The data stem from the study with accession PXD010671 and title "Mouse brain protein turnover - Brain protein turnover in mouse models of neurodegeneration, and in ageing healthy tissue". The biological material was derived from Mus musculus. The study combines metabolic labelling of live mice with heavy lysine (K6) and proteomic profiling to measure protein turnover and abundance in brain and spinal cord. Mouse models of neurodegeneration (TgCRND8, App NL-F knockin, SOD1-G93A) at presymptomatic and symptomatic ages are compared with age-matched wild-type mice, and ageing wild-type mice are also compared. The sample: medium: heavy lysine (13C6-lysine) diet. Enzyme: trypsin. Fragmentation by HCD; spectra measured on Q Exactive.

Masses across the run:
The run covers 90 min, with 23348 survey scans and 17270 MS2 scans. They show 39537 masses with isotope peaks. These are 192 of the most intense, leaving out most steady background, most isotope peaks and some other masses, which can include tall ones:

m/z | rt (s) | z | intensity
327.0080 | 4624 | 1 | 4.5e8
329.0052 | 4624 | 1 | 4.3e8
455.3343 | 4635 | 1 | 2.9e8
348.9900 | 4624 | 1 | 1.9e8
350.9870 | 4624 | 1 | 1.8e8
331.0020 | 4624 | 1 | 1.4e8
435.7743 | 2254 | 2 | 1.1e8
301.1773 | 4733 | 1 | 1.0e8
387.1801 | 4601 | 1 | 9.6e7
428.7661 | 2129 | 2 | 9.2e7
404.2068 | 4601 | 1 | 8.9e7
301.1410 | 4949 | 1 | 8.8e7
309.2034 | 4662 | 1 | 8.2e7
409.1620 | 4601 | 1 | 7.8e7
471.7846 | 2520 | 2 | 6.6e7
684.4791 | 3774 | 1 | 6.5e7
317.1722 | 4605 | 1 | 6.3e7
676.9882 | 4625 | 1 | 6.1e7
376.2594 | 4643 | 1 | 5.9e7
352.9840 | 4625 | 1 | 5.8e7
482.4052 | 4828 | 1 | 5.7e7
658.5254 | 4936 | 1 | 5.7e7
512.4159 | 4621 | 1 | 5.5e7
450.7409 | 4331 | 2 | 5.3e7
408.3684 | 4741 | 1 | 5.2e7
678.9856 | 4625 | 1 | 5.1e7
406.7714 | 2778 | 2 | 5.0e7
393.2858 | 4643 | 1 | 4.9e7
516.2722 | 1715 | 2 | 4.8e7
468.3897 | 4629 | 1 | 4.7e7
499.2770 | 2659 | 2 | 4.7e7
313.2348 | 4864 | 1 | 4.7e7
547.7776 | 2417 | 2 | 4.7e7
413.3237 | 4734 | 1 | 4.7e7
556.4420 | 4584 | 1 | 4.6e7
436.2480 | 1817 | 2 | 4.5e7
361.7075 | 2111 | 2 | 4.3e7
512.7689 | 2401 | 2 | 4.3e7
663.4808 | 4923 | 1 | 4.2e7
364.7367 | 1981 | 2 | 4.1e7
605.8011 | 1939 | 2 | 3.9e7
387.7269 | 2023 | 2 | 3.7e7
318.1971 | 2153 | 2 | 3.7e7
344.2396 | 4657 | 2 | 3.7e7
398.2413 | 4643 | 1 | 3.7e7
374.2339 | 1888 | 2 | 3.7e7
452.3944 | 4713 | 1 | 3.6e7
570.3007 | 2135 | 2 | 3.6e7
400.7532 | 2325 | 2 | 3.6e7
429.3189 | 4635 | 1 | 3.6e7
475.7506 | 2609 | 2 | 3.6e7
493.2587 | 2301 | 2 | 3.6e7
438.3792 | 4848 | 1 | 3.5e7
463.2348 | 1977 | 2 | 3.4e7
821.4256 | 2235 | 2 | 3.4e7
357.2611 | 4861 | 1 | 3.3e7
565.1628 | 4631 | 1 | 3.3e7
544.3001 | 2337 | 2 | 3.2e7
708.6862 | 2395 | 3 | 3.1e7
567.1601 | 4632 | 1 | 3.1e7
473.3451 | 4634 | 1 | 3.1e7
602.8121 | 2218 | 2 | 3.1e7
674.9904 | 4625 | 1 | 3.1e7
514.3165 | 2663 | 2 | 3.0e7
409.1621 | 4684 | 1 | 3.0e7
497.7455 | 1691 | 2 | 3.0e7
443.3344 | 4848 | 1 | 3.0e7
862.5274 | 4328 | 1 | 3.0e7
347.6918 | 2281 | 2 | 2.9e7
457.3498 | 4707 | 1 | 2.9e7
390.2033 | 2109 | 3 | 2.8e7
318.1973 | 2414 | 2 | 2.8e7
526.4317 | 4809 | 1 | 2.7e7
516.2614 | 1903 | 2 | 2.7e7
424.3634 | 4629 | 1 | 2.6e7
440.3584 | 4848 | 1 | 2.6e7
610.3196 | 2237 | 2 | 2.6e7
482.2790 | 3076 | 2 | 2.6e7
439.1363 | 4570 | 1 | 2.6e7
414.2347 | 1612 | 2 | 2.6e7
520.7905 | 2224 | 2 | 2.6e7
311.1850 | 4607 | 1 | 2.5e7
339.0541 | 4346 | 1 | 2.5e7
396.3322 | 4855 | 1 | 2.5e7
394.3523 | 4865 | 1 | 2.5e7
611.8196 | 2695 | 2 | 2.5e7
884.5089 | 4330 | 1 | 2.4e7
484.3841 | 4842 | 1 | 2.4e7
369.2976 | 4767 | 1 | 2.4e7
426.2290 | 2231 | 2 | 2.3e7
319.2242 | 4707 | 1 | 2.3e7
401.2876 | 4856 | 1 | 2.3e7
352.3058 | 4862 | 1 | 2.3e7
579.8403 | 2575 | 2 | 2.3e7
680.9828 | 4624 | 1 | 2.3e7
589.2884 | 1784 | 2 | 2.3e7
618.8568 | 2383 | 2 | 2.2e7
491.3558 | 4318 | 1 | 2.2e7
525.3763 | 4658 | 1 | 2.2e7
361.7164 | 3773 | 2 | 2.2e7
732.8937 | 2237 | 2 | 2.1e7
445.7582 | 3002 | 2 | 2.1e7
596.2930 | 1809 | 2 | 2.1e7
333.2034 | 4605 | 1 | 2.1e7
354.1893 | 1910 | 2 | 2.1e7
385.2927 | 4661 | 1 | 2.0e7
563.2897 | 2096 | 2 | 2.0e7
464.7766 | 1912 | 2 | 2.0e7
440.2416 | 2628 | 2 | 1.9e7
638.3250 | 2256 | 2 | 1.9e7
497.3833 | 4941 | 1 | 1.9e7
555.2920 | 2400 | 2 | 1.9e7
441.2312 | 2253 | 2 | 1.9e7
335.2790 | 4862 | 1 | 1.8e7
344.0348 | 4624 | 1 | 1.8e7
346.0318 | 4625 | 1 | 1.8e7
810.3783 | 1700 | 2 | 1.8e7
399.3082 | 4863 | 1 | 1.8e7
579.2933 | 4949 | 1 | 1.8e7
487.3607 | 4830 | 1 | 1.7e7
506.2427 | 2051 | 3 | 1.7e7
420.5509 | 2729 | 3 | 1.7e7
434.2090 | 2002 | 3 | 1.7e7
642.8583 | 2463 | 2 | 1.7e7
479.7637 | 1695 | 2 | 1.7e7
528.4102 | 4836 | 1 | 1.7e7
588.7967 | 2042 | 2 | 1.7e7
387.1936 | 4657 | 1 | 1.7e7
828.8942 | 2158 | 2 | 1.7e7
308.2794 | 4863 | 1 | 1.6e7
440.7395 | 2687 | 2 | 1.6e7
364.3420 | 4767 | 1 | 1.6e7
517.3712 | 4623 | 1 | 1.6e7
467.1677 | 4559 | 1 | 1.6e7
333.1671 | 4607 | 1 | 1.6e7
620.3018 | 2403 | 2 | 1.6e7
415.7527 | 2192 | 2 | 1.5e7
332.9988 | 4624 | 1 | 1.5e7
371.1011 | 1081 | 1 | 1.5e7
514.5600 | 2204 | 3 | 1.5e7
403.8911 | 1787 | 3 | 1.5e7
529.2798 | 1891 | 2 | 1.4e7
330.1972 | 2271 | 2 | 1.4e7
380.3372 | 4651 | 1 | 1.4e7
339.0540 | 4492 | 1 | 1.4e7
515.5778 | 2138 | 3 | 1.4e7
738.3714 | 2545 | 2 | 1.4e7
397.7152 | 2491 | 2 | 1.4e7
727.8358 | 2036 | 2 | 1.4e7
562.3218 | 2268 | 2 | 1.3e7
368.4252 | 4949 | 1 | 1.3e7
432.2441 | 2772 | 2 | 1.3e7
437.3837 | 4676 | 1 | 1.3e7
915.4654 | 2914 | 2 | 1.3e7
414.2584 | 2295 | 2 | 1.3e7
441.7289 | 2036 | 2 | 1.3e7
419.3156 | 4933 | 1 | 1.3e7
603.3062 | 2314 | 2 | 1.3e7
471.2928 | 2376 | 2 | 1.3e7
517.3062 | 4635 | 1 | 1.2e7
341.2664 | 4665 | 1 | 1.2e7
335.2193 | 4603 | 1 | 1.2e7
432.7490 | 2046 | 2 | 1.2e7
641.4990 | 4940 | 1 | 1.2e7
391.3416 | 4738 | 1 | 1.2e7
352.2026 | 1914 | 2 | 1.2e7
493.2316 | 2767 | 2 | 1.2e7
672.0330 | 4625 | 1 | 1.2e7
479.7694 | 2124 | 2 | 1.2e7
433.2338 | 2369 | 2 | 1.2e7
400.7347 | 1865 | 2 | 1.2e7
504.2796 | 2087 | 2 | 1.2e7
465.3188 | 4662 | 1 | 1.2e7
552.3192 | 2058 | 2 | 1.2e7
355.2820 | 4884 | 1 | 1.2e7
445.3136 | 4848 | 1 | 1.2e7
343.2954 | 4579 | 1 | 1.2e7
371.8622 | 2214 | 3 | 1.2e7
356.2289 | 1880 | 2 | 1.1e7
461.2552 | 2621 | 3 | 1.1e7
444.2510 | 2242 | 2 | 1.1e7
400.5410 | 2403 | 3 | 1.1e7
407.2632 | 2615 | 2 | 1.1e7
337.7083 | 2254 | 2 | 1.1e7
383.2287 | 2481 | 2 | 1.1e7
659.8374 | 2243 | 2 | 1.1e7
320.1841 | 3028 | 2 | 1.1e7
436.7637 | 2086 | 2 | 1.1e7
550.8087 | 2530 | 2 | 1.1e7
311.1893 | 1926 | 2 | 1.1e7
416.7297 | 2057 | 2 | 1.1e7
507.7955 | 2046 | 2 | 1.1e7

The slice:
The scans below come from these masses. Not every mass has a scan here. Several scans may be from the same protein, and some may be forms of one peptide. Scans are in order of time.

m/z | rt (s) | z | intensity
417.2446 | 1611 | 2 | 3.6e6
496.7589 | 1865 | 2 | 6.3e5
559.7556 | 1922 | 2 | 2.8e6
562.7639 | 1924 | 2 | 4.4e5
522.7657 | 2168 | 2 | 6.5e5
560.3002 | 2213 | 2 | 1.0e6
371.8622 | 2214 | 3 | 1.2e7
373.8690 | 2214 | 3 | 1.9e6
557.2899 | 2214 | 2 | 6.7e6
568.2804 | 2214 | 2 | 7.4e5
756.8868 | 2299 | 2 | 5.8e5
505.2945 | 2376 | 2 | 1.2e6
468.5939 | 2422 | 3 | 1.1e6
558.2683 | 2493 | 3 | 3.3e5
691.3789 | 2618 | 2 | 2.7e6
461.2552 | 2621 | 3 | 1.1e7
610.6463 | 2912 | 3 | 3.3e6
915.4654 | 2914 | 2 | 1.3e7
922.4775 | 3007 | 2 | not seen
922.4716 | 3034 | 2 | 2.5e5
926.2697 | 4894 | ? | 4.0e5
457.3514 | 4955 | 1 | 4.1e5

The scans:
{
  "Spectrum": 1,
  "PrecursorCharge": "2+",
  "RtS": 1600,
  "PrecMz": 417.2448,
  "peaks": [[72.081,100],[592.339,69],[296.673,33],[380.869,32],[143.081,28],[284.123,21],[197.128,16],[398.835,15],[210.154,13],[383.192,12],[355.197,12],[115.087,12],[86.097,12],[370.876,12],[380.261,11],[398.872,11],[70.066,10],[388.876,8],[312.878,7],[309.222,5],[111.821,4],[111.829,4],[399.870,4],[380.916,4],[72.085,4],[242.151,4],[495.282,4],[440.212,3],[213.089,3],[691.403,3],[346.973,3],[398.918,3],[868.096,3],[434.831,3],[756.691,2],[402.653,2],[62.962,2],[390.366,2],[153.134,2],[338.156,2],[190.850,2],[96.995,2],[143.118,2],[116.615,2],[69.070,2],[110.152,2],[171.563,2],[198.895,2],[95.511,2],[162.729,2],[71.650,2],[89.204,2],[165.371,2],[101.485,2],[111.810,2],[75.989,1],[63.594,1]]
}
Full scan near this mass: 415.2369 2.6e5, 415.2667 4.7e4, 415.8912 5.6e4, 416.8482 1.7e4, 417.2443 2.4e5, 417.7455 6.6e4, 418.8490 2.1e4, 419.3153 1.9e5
First choice: AAVPDAVGK[Label:13C(6)]
Chance of being right: 0.99
What each peak is: y1 153.134 | y2 210.154 | y3 309.222 | y4 380.261 | y5 495.282 | y6 592.339 | y6²⁺ 296.673 | y7 691.403 | b2 143.081 | b3 242.151 | a2 115.087 | int(VP) 197.128 | int(PD) 213.089 | int(PDA) 284.123 | int(AVPD) 383.192 | int(PDAVG) 440.212 | imm. P 70.066 | imm. V 72.081

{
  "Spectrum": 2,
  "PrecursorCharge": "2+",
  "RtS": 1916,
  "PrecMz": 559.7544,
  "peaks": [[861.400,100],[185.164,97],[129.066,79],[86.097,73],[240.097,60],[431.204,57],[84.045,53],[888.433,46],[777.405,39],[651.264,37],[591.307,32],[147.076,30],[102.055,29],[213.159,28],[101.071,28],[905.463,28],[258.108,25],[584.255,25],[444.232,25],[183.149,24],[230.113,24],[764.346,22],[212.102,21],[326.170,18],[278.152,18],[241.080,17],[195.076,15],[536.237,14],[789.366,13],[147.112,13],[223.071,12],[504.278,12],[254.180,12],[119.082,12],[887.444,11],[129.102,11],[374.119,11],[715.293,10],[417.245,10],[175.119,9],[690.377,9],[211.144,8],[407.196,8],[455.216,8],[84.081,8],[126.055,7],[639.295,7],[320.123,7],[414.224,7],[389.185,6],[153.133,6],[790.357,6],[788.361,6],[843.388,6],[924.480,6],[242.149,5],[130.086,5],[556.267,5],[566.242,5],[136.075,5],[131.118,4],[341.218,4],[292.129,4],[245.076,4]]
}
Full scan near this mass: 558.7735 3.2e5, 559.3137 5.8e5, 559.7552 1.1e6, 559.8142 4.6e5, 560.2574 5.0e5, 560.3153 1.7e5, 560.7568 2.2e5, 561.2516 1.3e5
First choice: EQPLDEEMK
Chance of being right: 0.99
What each peak is: y1 147.112 | y2 278.152 | y3 407.196 | y4 536.237 | y5 651.264 | y6 764.346 | y7 861.400 | y7²⁺ 431.204 | b2 258.108 | y1-H2O 129.102 | y1-NH3 130.086 | y3-H2O 389.185 | y7-H2O 843.388 | b2-H2O 240.097 | b2-NH3 241.080 | b5-NH3 566.242 | a1 102.055 | a2 230.113 | int(PLD) 326.170 | int(DEE) 374.119 | int(PLDEE) 584.255 | int(PLDEEM) 715.293 | imm. E-H2O 84.045 | imm. K-NH3 84.081 | imm. L/I 86.097 | imm. Q 101.071

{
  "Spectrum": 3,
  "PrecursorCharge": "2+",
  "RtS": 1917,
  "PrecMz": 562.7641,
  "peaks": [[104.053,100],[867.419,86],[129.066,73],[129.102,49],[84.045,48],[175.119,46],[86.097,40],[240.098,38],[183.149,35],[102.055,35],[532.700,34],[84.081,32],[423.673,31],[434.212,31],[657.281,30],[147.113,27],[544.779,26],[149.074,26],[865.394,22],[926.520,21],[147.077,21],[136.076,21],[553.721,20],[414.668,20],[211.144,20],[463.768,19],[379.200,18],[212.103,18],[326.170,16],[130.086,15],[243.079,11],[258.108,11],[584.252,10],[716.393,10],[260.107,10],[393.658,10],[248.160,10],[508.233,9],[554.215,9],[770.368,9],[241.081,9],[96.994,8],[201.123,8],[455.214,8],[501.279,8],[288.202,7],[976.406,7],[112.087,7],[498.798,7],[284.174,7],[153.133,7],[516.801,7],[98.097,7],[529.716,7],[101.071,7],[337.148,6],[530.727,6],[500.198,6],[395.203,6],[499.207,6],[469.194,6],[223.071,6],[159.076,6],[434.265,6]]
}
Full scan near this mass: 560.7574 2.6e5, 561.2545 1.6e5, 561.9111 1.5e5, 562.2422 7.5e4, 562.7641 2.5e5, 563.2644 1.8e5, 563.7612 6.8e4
Relative to scan 2, the neutral mass is about 6.02 Da heavier. Shared peaks include that scan's b2. Shifted by that mass: that scan's y1 to 153.133, y2 to 284.174, y5 to 657.281, y6 to 770.368, y7 to 867.419.
First choice: EQPLDEEMK[Label:13C(6)]
Chance of being right: 0.99
What each peak is: y1 153.133 | y2 284.174 | y5 657.281 | y6 770.368 | y7 867.419 | y7²⁺ 434.212 | b2 258.108 | y3-H2O 395.203 | b2-H2O 240.098 | b2-NH3 241.081 | b3-H2O 337.148 | a1 102.055 | int(PLD) 326.170 | int(PLDE) 455.214 | int(PLDEE) 584.252 | imm. E-H2O 84.045 | imm. L/I 86.097 | imm. Q 101.071 | imm. M 104.053

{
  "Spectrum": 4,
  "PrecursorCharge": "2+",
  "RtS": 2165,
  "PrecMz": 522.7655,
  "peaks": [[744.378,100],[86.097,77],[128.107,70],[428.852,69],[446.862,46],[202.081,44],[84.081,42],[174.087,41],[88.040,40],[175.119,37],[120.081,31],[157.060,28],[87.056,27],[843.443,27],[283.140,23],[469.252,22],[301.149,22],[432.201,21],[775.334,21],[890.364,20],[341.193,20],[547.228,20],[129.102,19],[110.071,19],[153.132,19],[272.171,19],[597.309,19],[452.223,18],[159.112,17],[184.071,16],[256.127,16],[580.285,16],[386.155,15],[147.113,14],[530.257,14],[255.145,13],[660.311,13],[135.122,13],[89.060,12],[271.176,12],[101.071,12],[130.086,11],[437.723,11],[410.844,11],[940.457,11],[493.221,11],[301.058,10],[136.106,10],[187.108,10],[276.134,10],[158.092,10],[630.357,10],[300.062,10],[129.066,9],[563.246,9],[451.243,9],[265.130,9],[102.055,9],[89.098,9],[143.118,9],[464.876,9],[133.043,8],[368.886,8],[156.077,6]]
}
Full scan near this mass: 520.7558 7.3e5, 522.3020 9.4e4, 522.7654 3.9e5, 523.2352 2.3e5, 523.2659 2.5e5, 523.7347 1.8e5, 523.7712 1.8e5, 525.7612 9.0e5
First choice: NSVFQQGMK[Label:13C(6)]
Chance of being right: 0.99
What each peak is: y1 153.132 | y3 341.193 | y4 469.252 | y5 597.309 | y6 744.378 | y7 843.443 | b2 202.081 | b3 301.149 | y1-H2O 135.122 | y1-NH3 136.106 | y4-H2O 451.243 | y4-NH3 452.223 | y5-NH3 580.285 | b2-H2O 184.071 | b3-H2O 283.140 | a1 87.056 | a2 174.087 | imm. Q 101.071 | imm. F 120.081

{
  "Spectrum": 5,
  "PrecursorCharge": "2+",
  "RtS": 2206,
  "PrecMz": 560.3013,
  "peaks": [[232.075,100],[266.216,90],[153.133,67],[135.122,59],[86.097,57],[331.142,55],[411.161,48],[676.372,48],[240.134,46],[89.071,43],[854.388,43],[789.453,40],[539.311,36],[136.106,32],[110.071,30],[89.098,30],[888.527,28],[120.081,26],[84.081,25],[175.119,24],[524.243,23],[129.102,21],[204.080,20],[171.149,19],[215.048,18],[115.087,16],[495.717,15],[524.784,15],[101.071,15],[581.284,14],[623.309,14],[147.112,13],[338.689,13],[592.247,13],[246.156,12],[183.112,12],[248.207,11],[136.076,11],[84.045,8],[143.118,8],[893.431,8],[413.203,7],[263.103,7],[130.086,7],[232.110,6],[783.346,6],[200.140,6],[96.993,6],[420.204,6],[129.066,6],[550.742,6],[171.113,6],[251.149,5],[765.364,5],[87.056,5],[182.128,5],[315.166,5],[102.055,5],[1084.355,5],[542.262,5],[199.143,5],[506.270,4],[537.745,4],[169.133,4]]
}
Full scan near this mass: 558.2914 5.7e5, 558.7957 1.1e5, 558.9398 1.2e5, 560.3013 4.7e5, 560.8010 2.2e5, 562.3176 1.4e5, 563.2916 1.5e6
First choice: AC[Carbamidomethyl]VIHGTDLK[Label:13C(6)]
Chance of being right: 0.99
What each peak is: y1 153.133 | y2 266.216 | y5 539.311 | y6 676.372 | y6²⁺ 338.689 | y7 789.453 | y8 888.527 | y9²⁺ 524.784 | b2 232.075 | b3 331.142 | b5 581.284 | b8 854.388 | y1-H2O 135.122 | y1-NH3 136.106 | y2-H2O 248.207 | a2 204.080 | int(IH) 251.149 | int(HGTD) 411.161 | imm. L/I 86.097 | imm. H 110.071

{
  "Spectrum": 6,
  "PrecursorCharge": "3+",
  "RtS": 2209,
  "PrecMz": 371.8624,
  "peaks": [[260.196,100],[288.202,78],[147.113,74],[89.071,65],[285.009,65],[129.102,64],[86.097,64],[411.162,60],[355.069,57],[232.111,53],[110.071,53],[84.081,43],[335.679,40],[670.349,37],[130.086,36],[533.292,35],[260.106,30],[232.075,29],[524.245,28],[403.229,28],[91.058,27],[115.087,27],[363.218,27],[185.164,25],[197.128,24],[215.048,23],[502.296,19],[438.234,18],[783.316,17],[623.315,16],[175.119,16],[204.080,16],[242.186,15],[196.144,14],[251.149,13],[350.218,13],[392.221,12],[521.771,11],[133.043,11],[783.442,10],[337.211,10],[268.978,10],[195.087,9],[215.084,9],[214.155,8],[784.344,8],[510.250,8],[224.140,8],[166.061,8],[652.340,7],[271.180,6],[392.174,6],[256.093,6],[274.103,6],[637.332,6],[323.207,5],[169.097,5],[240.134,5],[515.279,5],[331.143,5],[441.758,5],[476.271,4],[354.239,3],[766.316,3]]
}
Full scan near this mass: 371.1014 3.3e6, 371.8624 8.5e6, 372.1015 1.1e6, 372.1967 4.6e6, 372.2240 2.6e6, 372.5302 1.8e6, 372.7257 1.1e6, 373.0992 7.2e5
Relative to scan 5, the neutral mass is about 6.02 Da lighter. Recurring here: that scan's b2 and b3. Shifted by that mass, divided by the ion's charge: scan 5's y1 to 147.113, y2 to 260.196, y5 to 533.292, y6 to 670.349, y6²⁺ to 335.679.
First choice: AC[Carbamidomethyl]VIHGTDLK
Chance of being right: 0.99
What each peak is: y1 147.113 | y2 260.196 | y4 476.271 | y5 533.292 | y6 670.349 | y6²⁺ 335.679 | y7 783.442 | y7²⁺ 392.221 | y8²⁺ 441.758 | y9²⁺ 521.771 | b2 232.075 | b3 331.143 | y1-H2O 129.102 | y1-NH3 130.086 | y2-H2O 242.186 | y5-H2O 515.279 | y6-H2O 652.340 | a2 204.080 | int(GTD-H2O) 256.093 | int(GTD) 274.103 | int(VIH) 350.218 | int(HGTD) 411.162 | int(C[Carbamidomethyl]VIH) 510.250 | imm. K-NH3 84.081 | imm. L/I 86.097 | imm. H 110.071 | imm. C(cam) 133.043

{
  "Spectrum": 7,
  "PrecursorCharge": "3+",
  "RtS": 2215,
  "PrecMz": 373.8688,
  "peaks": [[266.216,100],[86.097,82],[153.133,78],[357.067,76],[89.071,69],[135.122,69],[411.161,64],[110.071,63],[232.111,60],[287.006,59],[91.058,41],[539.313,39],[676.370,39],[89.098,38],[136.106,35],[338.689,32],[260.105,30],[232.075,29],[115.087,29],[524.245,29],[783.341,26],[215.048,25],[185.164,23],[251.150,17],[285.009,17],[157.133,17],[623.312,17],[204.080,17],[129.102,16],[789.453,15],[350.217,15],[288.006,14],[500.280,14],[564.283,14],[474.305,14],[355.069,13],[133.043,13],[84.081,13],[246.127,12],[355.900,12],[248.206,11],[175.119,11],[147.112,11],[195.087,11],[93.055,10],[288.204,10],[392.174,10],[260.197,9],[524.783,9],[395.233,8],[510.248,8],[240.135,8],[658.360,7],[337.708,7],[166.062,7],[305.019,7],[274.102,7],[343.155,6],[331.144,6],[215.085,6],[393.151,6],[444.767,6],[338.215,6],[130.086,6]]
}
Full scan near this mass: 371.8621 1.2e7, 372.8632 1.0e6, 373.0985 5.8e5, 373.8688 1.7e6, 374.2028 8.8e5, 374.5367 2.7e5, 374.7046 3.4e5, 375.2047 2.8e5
Same neutral mass as scan 5, at another charge and at about the same time. Recurring here: scan 5's b3, y1, y2, y5, y6, y6²⁺, y7 and y9²⁺.
First choice: AC[Carbamidomethyl]VIHGTDLK[Label:13C(6)]
Chance of being right: 0.99
What each peak is: y1 153.133 | y2 266.216 | y5 539.313 | y6 676.370 | y6²⁺ 338.689 | y7 789.453 | y7²⁺ 395.233 | y8²⁺ 444.767 | y9²⁺ 524.783 | b2 232.075 | b3 331.144 | y1-H2O 135.122 | y1-NH3 136.106 | y2-H2O 248.206 | y6-H2O 658.360 | a2 204.080 | int(GTD) 274.102 | int(VIH) 350.217 | int(HGTD) 411.161 | int(C[Carbamidomethyl]VIH) 510.248 | imm. L/I 86.097 | imm. H 110.071 | imm. C(cam) 133.043

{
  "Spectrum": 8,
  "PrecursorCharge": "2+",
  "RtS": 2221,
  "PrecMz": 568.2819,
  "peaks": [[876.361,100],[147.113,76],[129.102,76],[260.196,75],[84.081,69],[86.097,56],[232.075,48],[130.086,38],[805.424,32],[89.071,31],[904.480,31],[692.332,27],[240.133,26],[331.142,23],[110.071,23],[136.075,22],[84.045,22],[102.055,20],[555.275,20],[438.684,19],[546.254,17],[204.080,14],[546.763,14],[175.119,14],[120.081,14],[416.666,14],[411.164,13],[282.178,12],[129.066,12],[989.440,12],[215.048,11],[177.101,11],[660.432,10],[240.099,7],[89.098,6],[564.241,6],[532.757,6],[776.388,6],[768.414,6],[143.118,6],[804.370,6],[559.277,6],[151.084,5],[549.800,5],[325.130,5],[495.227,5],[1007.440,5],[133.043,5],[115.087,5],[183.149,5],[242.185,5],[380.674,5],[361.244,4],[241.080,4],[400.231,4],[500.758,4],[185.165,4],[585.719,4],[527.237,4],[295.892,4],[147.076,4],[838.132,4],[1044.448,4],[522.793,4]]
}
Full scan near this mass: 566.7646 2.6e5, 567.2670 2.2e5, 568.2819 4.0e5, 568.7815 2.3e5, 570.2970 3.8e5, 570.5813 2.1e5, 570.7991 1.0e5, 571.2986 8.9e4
Compared with scan 6, the neutral mass is about 21.98 Da heavier. Recurring here: that scan's b2, b3, y1 and y2. Shifted by that mass, divided by the ion's charge: that scan's y5 to 555.275, y6 to 692.332, y9²⁺ to 532.757.
First choice: AC[Carbamidomethyl]VIHGTDLK and a sodium ion in place of a proton (+21.982 Da), position not fixed by the fragments
Chance of being right: 0.90
What each peak is: y1 147.113 | y2 260.196 | y5 555.275 | y6 692.332 | y8 904.480 | y9²⁺ 532.757 | b2 232.075 | b3 331.142 | b8 876.361 | b8²⁺ 438.684 | b9 989.440 | b9²⁺ 495.227 | y1-H2O 129.102 | y1-NH3 130.086 | y2-H2O 242.185 | a2 204.080 | prec-H2O²⁺ 559.277 | imm. K-NH3 84.081 | imm. L/I 86.097 | imm. H 110.071 | imm. C(cam) 133.043

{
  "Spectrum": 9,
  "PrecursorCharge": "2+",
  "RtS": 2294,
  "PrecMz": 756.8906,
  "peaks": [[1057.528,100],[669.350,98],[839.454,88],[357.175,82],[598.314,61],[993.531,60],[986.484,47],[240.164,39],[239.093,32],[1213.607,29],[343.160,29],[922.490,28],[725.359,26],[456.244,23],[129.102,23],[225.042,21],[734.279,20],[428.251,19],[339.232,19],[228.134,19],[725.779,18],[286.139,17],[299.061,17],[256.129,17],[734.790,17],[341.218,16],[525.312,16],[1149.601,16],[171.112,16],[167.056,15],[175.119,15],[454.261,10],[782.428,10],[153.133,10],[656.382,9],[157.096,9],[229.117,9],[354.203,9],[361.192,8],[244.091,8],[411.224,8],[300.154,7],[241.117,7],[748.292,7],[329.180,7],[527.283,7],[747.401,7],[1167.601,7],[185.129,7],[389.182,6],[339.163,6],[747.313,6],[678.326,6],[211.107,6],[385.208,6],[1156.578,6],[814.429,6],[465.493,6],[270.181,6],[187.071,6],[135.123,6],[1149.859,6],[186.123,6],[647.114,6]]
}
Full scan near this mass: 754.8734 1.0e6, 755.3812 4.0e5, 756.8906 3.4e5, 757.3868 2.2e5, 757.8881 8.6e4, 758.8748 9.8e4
First choice: ADIGVAM[Oxidation]GIAGSDVSK[Label:13C(6)]
Chance of being right: 0.99
What each peak is: y1 153.133 | y2 240.164 | y3 339.232 | y4 454.261 | y6 598.314 | y7 669.350 | y8 782.428 | y9 839.454 | y10 986.484 | y11 1057.528 | y13 1213.607 | b2 187.071 | b3 300.154 | b4 357.175 | b5 456.244 | b6 527.283 | y1-H2O 135.123 | y9-H2O²⁺ 411.224 | y10-CH4SO 922.490 | y11-CH4SO 993.531 | b4-H2O 339.163 | a4 329.180 | a5 428.251 | int(GV-CO) 129.102 | int(GV) 157.096 | int(IG) 171.112 | int(IA) 185.129 | int(GVA) 228.134 | int(DI) 229.117 | int(IGV) 270.181 | int(DIG) 286.139 | int(IGVA) 341.218 | int(DIGV) 385.208 | int(AM[Oxidation]GI) 389.182

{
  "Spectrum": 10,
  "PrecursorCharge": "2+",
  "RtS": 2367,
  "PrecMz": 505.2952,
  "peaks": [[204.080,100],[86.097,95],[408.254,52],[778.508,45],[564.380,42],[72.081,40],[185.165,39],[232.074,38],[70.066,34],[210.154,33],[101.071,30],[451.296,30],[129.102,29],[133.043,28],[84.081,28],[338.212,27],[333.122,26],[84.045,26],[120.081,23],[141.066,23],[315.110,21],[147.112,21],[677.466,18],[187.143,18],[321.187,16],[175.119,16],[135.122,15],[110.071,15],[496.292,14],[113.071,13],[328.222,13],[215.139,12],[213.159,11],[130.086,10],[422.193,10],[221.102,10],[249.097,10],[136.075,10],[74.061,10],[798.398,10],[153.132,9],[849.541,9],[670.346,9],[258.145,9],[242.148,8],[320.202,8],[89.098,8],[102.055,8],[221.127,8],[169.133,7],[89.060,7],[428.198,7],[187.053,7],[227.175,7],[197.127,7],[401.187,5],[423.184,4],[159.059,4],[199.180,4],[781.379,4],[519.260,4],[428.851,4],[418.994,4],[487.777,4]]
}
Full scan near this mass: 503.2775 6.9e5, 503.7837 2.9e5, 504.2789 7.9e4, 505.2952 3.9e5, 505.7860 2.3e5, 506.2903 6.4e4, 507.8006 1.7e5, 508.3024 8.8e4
First choice: C[Carbamidomethyl]ATILLQGK[Label:13C(6)]
Chance of being right: 0.99
What each peak is: y1 153.132 | y2 210.154 | y3 338.212 | y4 451.296 | y5 564.380 | y6 677.466 | y7 778.508 | y8 849.541 | b2 232.074 | b3 333.122 | y1-H2O 135.122 | y3-H2O 320.202 | y3-NH3 321.187 | b3-H2O 315.110 | b4-H2O 428.198 | a1 133.043 | a2 204.080 | prec-H2O²⁺ 496.292 | int(TI-CO) 187.143 | int(TI-H2O) 197.127 | int(IL-CO) 199.180 | int(TI) 215.139 | int(IL) 227.175 | int(LQ) 242.148 | int(TIL) 328.222 | imm. T 74.061 | imm. Q-NH3 84.045 | imm. L/I 86.097 | imm. Q 101.071

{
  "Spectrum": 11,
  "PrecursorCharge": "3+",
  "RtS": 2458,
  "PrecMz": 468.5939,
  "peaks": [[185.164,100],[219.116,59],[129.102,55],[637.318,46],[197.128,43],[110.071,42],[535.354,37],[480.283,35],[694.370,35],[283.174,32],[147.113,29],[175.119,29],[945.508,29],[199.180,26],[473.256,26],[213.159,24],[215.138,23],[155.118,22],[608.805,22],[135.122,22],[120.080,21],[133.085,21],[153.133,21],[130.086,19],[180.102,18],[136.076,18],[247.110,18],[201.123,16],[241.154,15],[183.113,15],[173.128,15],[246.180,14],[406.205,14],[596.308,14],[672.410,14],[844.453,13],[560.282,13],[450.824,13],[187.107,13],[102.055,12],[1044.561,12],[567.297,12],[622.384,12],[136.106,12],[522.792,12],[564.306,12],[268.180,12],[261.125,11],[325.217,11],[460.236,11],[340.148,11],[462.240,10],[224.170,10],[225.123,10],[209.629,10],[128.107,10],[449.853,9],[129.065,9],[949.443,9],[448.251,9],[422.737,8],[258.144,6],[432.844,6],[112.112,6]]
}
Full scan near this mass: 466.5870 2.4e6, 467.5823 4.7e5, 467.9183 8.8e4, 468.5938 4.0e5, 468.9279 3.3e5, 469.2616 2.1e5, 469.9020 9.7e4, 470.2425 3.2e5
First choice: VIM[Oxidation]VTGDHPITAK[Label:13C(6)]
Chance of being right: 0.99
What each peak is: y1 153.133 | y2 224.170 | y3 325.217 | y5 535.354 | y5²⁺ 268.180 | y6 672.410 | y8 844.453 | y8²⁺ 422.737 | y9 945.508 | y9²⁺ 473.256 | y10²⁺ 522.792 | y11²⁺ 596.308 | b2 213.159 | y1-H2O 135.122 | y1-NH3 136.106 | y11-CH4SO²⁺ 564.306 | a2 185.164 | int(VTG) 258.144 | imm. H 110.071

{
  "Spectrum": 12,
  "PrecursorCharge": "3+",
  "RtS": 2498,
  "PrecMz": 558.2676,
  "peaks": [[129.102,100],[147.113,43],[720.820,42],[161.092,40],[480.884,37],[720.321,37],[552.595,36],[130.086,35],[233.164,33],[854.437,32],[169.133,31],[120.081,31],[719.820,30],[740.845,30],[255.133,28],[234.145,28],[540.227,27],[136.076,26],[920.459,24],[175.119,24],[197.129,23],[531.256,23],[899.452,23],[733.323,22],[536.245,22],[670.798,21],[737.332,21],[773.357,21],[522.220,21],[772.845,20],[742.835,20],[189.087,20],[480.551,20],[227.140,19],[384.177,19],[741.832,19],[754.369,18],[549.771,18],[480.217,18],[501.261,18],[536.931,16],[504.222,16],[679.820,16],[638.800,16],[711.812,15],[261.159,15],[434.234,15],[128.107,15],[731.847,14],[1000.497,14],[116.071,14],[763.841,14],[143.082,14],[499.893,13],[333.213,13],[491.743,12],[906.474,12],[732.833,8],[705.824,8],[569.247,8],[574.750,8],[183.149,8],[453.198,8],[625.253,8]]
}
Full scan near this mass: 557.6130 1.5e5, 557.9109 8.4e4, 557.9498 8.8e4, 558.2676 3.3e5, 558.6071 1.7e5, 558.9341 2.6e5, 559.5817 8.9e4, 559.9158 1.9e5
First choice: not identified

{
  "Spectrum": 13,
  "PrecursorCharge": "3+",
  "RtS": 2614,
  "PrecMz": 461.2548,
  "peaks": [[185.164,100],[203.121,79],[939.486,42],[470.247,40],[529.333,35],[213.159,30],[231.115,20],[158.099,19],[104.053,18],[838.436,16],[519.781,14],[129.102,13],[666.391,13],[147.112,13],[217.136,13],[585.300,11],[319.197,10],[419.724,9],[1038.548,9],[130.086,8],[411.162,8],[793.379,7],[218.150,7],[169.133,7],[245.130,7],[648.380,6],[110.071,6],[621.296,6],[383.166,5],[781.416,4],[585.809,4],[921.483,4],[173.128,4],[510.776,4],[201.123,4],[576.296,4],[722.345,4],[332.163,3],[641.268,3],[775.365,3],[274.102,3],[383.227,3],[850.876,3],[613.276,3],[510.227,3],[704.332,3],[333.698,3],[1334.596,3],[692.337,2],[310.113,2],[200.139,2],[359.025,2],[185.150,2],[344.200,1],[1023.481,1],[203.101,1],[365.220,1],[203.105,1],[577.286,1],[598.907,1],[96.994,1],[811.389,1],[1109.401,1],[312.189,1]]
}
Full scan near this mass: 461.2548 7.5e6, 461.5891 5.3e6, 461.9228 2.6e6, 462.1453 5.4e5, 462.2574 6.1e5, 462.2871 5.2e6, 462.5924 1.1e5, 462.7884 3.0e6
First choice: VIMVTGDHPITAK
Chance of being right: 0.99
What each peak is: y1 147.112 | y2 218.150 | y3 319.197 | y5 529.333 | y6 666.391 | y6²⁺ 333.698 | y7 781.416 | y8 838.436 | y8²⁺ 419.724 | y9 939.486 | y9²⁺ 470.247 | y10 1038.548 | y10²⁺ 519.781 | y11²⁺ 585.300 | b2 213.159 | b3 344.200 | y1-H2O 129.102 | y1-NH3 130.086 | y2-H2O 200.139 | y2-NH3 201.123 | y6-H2O 648.380 | y9-H2O 921.483 | y10-H2O²⁺ 510.776 | y11-H2O²⁺ 576.296 | a2 185.164 | int(MV-CO) 203.121 | int(IM-CO) 217.136 | int(MV) 231.115 | int(IM) 245.130 | int(TGD) 274.102 | int(GDH) 310.113 | int(PIT) 312.189 | int(MVT) 332.163 | int(PITA) 383.227 | int(TGDH) 411.162 | imm. M 104.053 | imm. H 110.071

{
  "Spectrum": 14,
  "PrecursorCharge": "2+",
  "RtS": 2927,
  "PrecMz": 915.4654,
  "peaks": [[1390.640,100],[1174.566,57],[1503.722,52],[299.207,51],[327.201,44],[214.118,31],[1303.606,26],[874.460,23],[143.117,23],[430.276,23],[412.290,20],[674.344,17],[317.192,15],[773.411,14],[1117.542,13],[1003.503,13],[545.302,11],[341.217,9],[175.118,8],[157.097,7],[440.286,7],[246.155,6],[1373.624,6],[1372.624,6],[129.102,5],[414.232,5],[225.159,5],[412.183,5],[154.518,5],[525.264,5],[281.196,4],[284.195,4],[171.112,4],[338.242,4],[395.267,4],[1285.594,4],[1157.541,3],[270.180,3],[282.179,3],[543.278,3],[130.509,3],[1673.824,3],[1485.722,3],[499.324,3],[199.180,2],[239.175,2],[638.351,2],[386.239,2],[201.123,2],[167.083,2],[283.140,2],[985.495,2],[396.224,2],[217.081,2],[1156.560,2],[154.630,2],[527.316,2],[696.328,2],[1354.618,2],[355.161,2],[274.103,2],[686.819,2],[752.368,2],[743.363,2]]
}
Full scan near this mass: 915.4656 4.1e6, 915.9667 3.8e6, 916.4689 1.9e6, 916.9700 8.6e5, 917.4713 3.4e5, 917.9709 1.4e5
First choice: GVGIISEGNETVEDIAAR
Chance of being right: 0.99
What each peak is: y1 175.118 | y2 246.155 | y3 317.192 | y4 430.276 | y5 545.302 | y6 674.344 | y7 773.411 | y8 874.460 | y9 1003.503 | y10 1117.542 | y11 1174.566 | y12 1303.606 | y13 1390.640 | y14 1503.722 | y14²⁺ 752.368 | y16 1673.824 | b2 157.097 | b3 214.118 | b4 327.201 | b5 440.286 | b6 527.316 | y9-H2O 985.495 | y11-H2O 1156.560 | y11-NH3 1157.541 | y12-H2O 1285.594 | y13-H2O 1372.624 | y13-NH3 1373.624 | y13-H2O²⁺ 686.819 | y14-H2O 1485.722 | y14-H2O²⁺ 743.363 | b7-H2O 638.351 | a2 129.102 | a4 299.207 | a5 412.290 | a6 499.324 | int(GI-CO) 143.117 | int(GI) 171.112 | int(IS) 201.123 | int(SE) 217.081 | int(VGI) 270.180 | int(SEG) 274.103 | int(GII) 284.195

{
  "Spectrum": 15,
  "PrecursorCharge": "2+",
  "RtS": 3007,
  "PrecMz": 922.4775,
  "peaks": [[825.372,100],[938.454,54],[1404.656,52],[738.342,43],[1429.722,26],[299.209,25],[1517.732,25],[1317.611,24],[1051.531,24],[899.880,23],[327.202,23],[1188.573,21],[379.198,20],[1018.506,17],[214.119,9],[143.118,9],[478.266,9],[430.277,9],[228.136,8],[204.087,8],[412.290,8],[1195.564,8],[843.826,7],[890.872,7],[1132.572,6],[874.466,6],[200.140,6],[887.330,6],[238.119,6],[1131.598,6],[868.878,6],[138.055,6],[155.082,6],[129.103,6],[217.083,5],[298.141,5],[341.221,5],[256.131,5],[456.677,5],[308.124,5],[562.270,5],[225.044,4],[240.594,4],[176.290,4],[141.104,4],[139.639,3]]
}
First choice: GVGIISEGNE[Methyl]TVEDIAAR
Chance of being right: 0.35
What each peak is: y4 430.277 | y8 874.466 | y11 1188.573 | y12 1317.611 | y13 1404.656 | y14 1517.732 | b3 214.119 | b4 327.202 | a2 129.103 | a4 299.209

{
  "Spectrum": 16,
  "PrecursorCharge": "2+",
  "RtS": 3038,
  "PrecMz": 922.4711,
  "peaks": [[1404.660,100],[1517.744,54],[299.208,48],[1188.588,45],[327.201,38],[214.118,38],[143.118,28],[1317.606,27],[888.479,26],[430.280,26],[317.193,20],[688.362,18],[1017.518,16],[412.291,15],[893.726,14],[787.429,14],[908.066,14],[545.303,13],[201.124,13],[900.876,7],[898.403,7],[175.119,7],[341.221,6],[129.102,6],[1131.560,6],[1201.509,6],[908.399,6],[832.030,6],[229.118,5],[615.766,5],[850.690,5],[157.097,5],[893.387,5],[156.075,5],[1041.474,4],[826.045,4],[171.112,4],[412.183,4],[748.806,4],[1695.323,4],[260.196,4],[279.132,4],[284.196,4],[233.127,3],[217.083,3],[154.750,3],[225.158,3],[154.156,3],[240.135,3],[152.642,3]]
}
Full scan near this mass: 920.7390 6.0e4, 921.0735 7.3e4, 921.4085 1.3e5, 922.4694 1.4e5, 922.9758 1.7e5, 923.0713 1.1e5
Compared with scan 14, the neutral mass is about 14.01 Da heavier. Recurring here: that scan's b2, b3, b4, y1, y3, y4 and y5. Moved by the same mass: scan 14's y6 to 688.362, y7 to 787.429, y8 to 888.479, y9 to 1017.518, y10 to 1131.560.
First choice: GVGIISEGNETVE[Methyl]DIAAR
Chance of being right: 0.90
What each peak is: y1 175.119 | y3 317.193 | y4 430.280 | y5 545.303 | y6 688.362 | y7 787.429 | y8 888.479 | y9 1017.518 | y10 1131.560 | y11 1188.588 | y13 1404.660 | y14 1517.744 | b2 157.097 | b3 214.118 | b4 327.201 | a2 129.102 | a4 299.208 | int(GI-CO) 143.118 | int(GI) 171.112 | int(IS) 201.124 | int(SE) 217.083 | int(DI) 229.118 | int(GII) 284.196

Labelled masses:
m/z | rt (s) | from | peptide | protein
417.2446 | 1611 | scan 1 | AAVPDAVGK[Label:13C(6)] | Atp1a3 (or a close relative)
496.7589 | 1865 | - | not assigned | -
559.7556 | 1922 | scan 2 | EQPLDEEMK | Atp1a3
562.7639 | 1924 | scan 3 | EQPLDEEMK[Label:13C(6)] | Atp1a3
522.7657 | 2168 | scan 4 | NSVFQQGMK[Label:13C(6)] | Atp1a3 (or a close relative)
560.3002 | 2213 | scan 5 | AC[Carbamidomethyl]VIHGTDLK[Label:13C(6)] | Atp1a3
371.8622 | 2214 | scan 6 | AC[Carbamidomethyl]VIHGTDLK | Atp1a3
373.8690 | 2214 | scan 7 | AC[Carbamidomethyl]VIHGTDLK[Label:13C(6)] | Atp1a3
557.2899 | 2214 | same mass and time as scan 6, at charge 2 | AC[Carbamidomethyl]VIHGTDLK | Atp1a3
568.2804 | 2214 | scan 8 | AC[Carbamidomethyl]VIHGTDLK with a sodium ion in place of a proton (+21.982 Da); the site is not settled | Atp1a3
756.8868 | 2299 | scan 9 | ADIGVAM[Oxidation]GIAGSDVSK[Label:13C(6)] | Atp1a3
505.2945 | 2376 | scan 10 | C[Carbamidomethyl]ATILLQGK[Label:13C(6)] | Atp1a3
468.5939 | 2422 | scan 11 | VIM[Oxidation]VTGDHPITAK[Label:13C(6)] | Atp1a3 (or a close relative)
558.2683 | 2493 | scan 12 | not assigned | -
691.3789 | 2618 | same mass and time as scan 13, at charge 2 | VIMVTGDHPITAK | Atp1a3 (or a close relative)
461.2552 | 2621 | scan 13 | VIMVTGDHPITAK | Atp1a3 (or a close relative)
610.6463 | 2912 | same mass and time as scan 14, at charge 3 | GVGIISEGNETVEDIAAR | Atp1a3 (or a close relative)
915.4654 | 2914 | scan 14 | GVGIISEGNETVEDIAAR | Atp1a3 (or a close relative)
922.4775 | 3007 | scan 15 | GVGIISEGNE[Methyl]TVEDIAAR (only a guess) | Atp1a3 (or a close relative), if the peptide is right
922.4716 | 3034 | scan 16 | GVGIISEGNETVE[Methyl]DIAAR | Atp1a3 (or a close relative)
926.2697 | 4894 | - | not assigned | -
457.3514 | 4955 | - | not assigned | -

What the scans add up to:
- Scans 1, 2, 3, 4, 5, 6, 7, 8, 9, 10, 11, 13, 14 and 16: 8 peptides of Sodium/potassium-transporting ATPase subunit alpha-3 (Atp1a3, Q6PIC6). These scans cover residues 508-525, 587-595, 603-615, 620-637, 652-661, 718-733 and 932-940 of its 1013 residues. 4 of the peptides could also come from a close relative. Scan 15 may belong here too.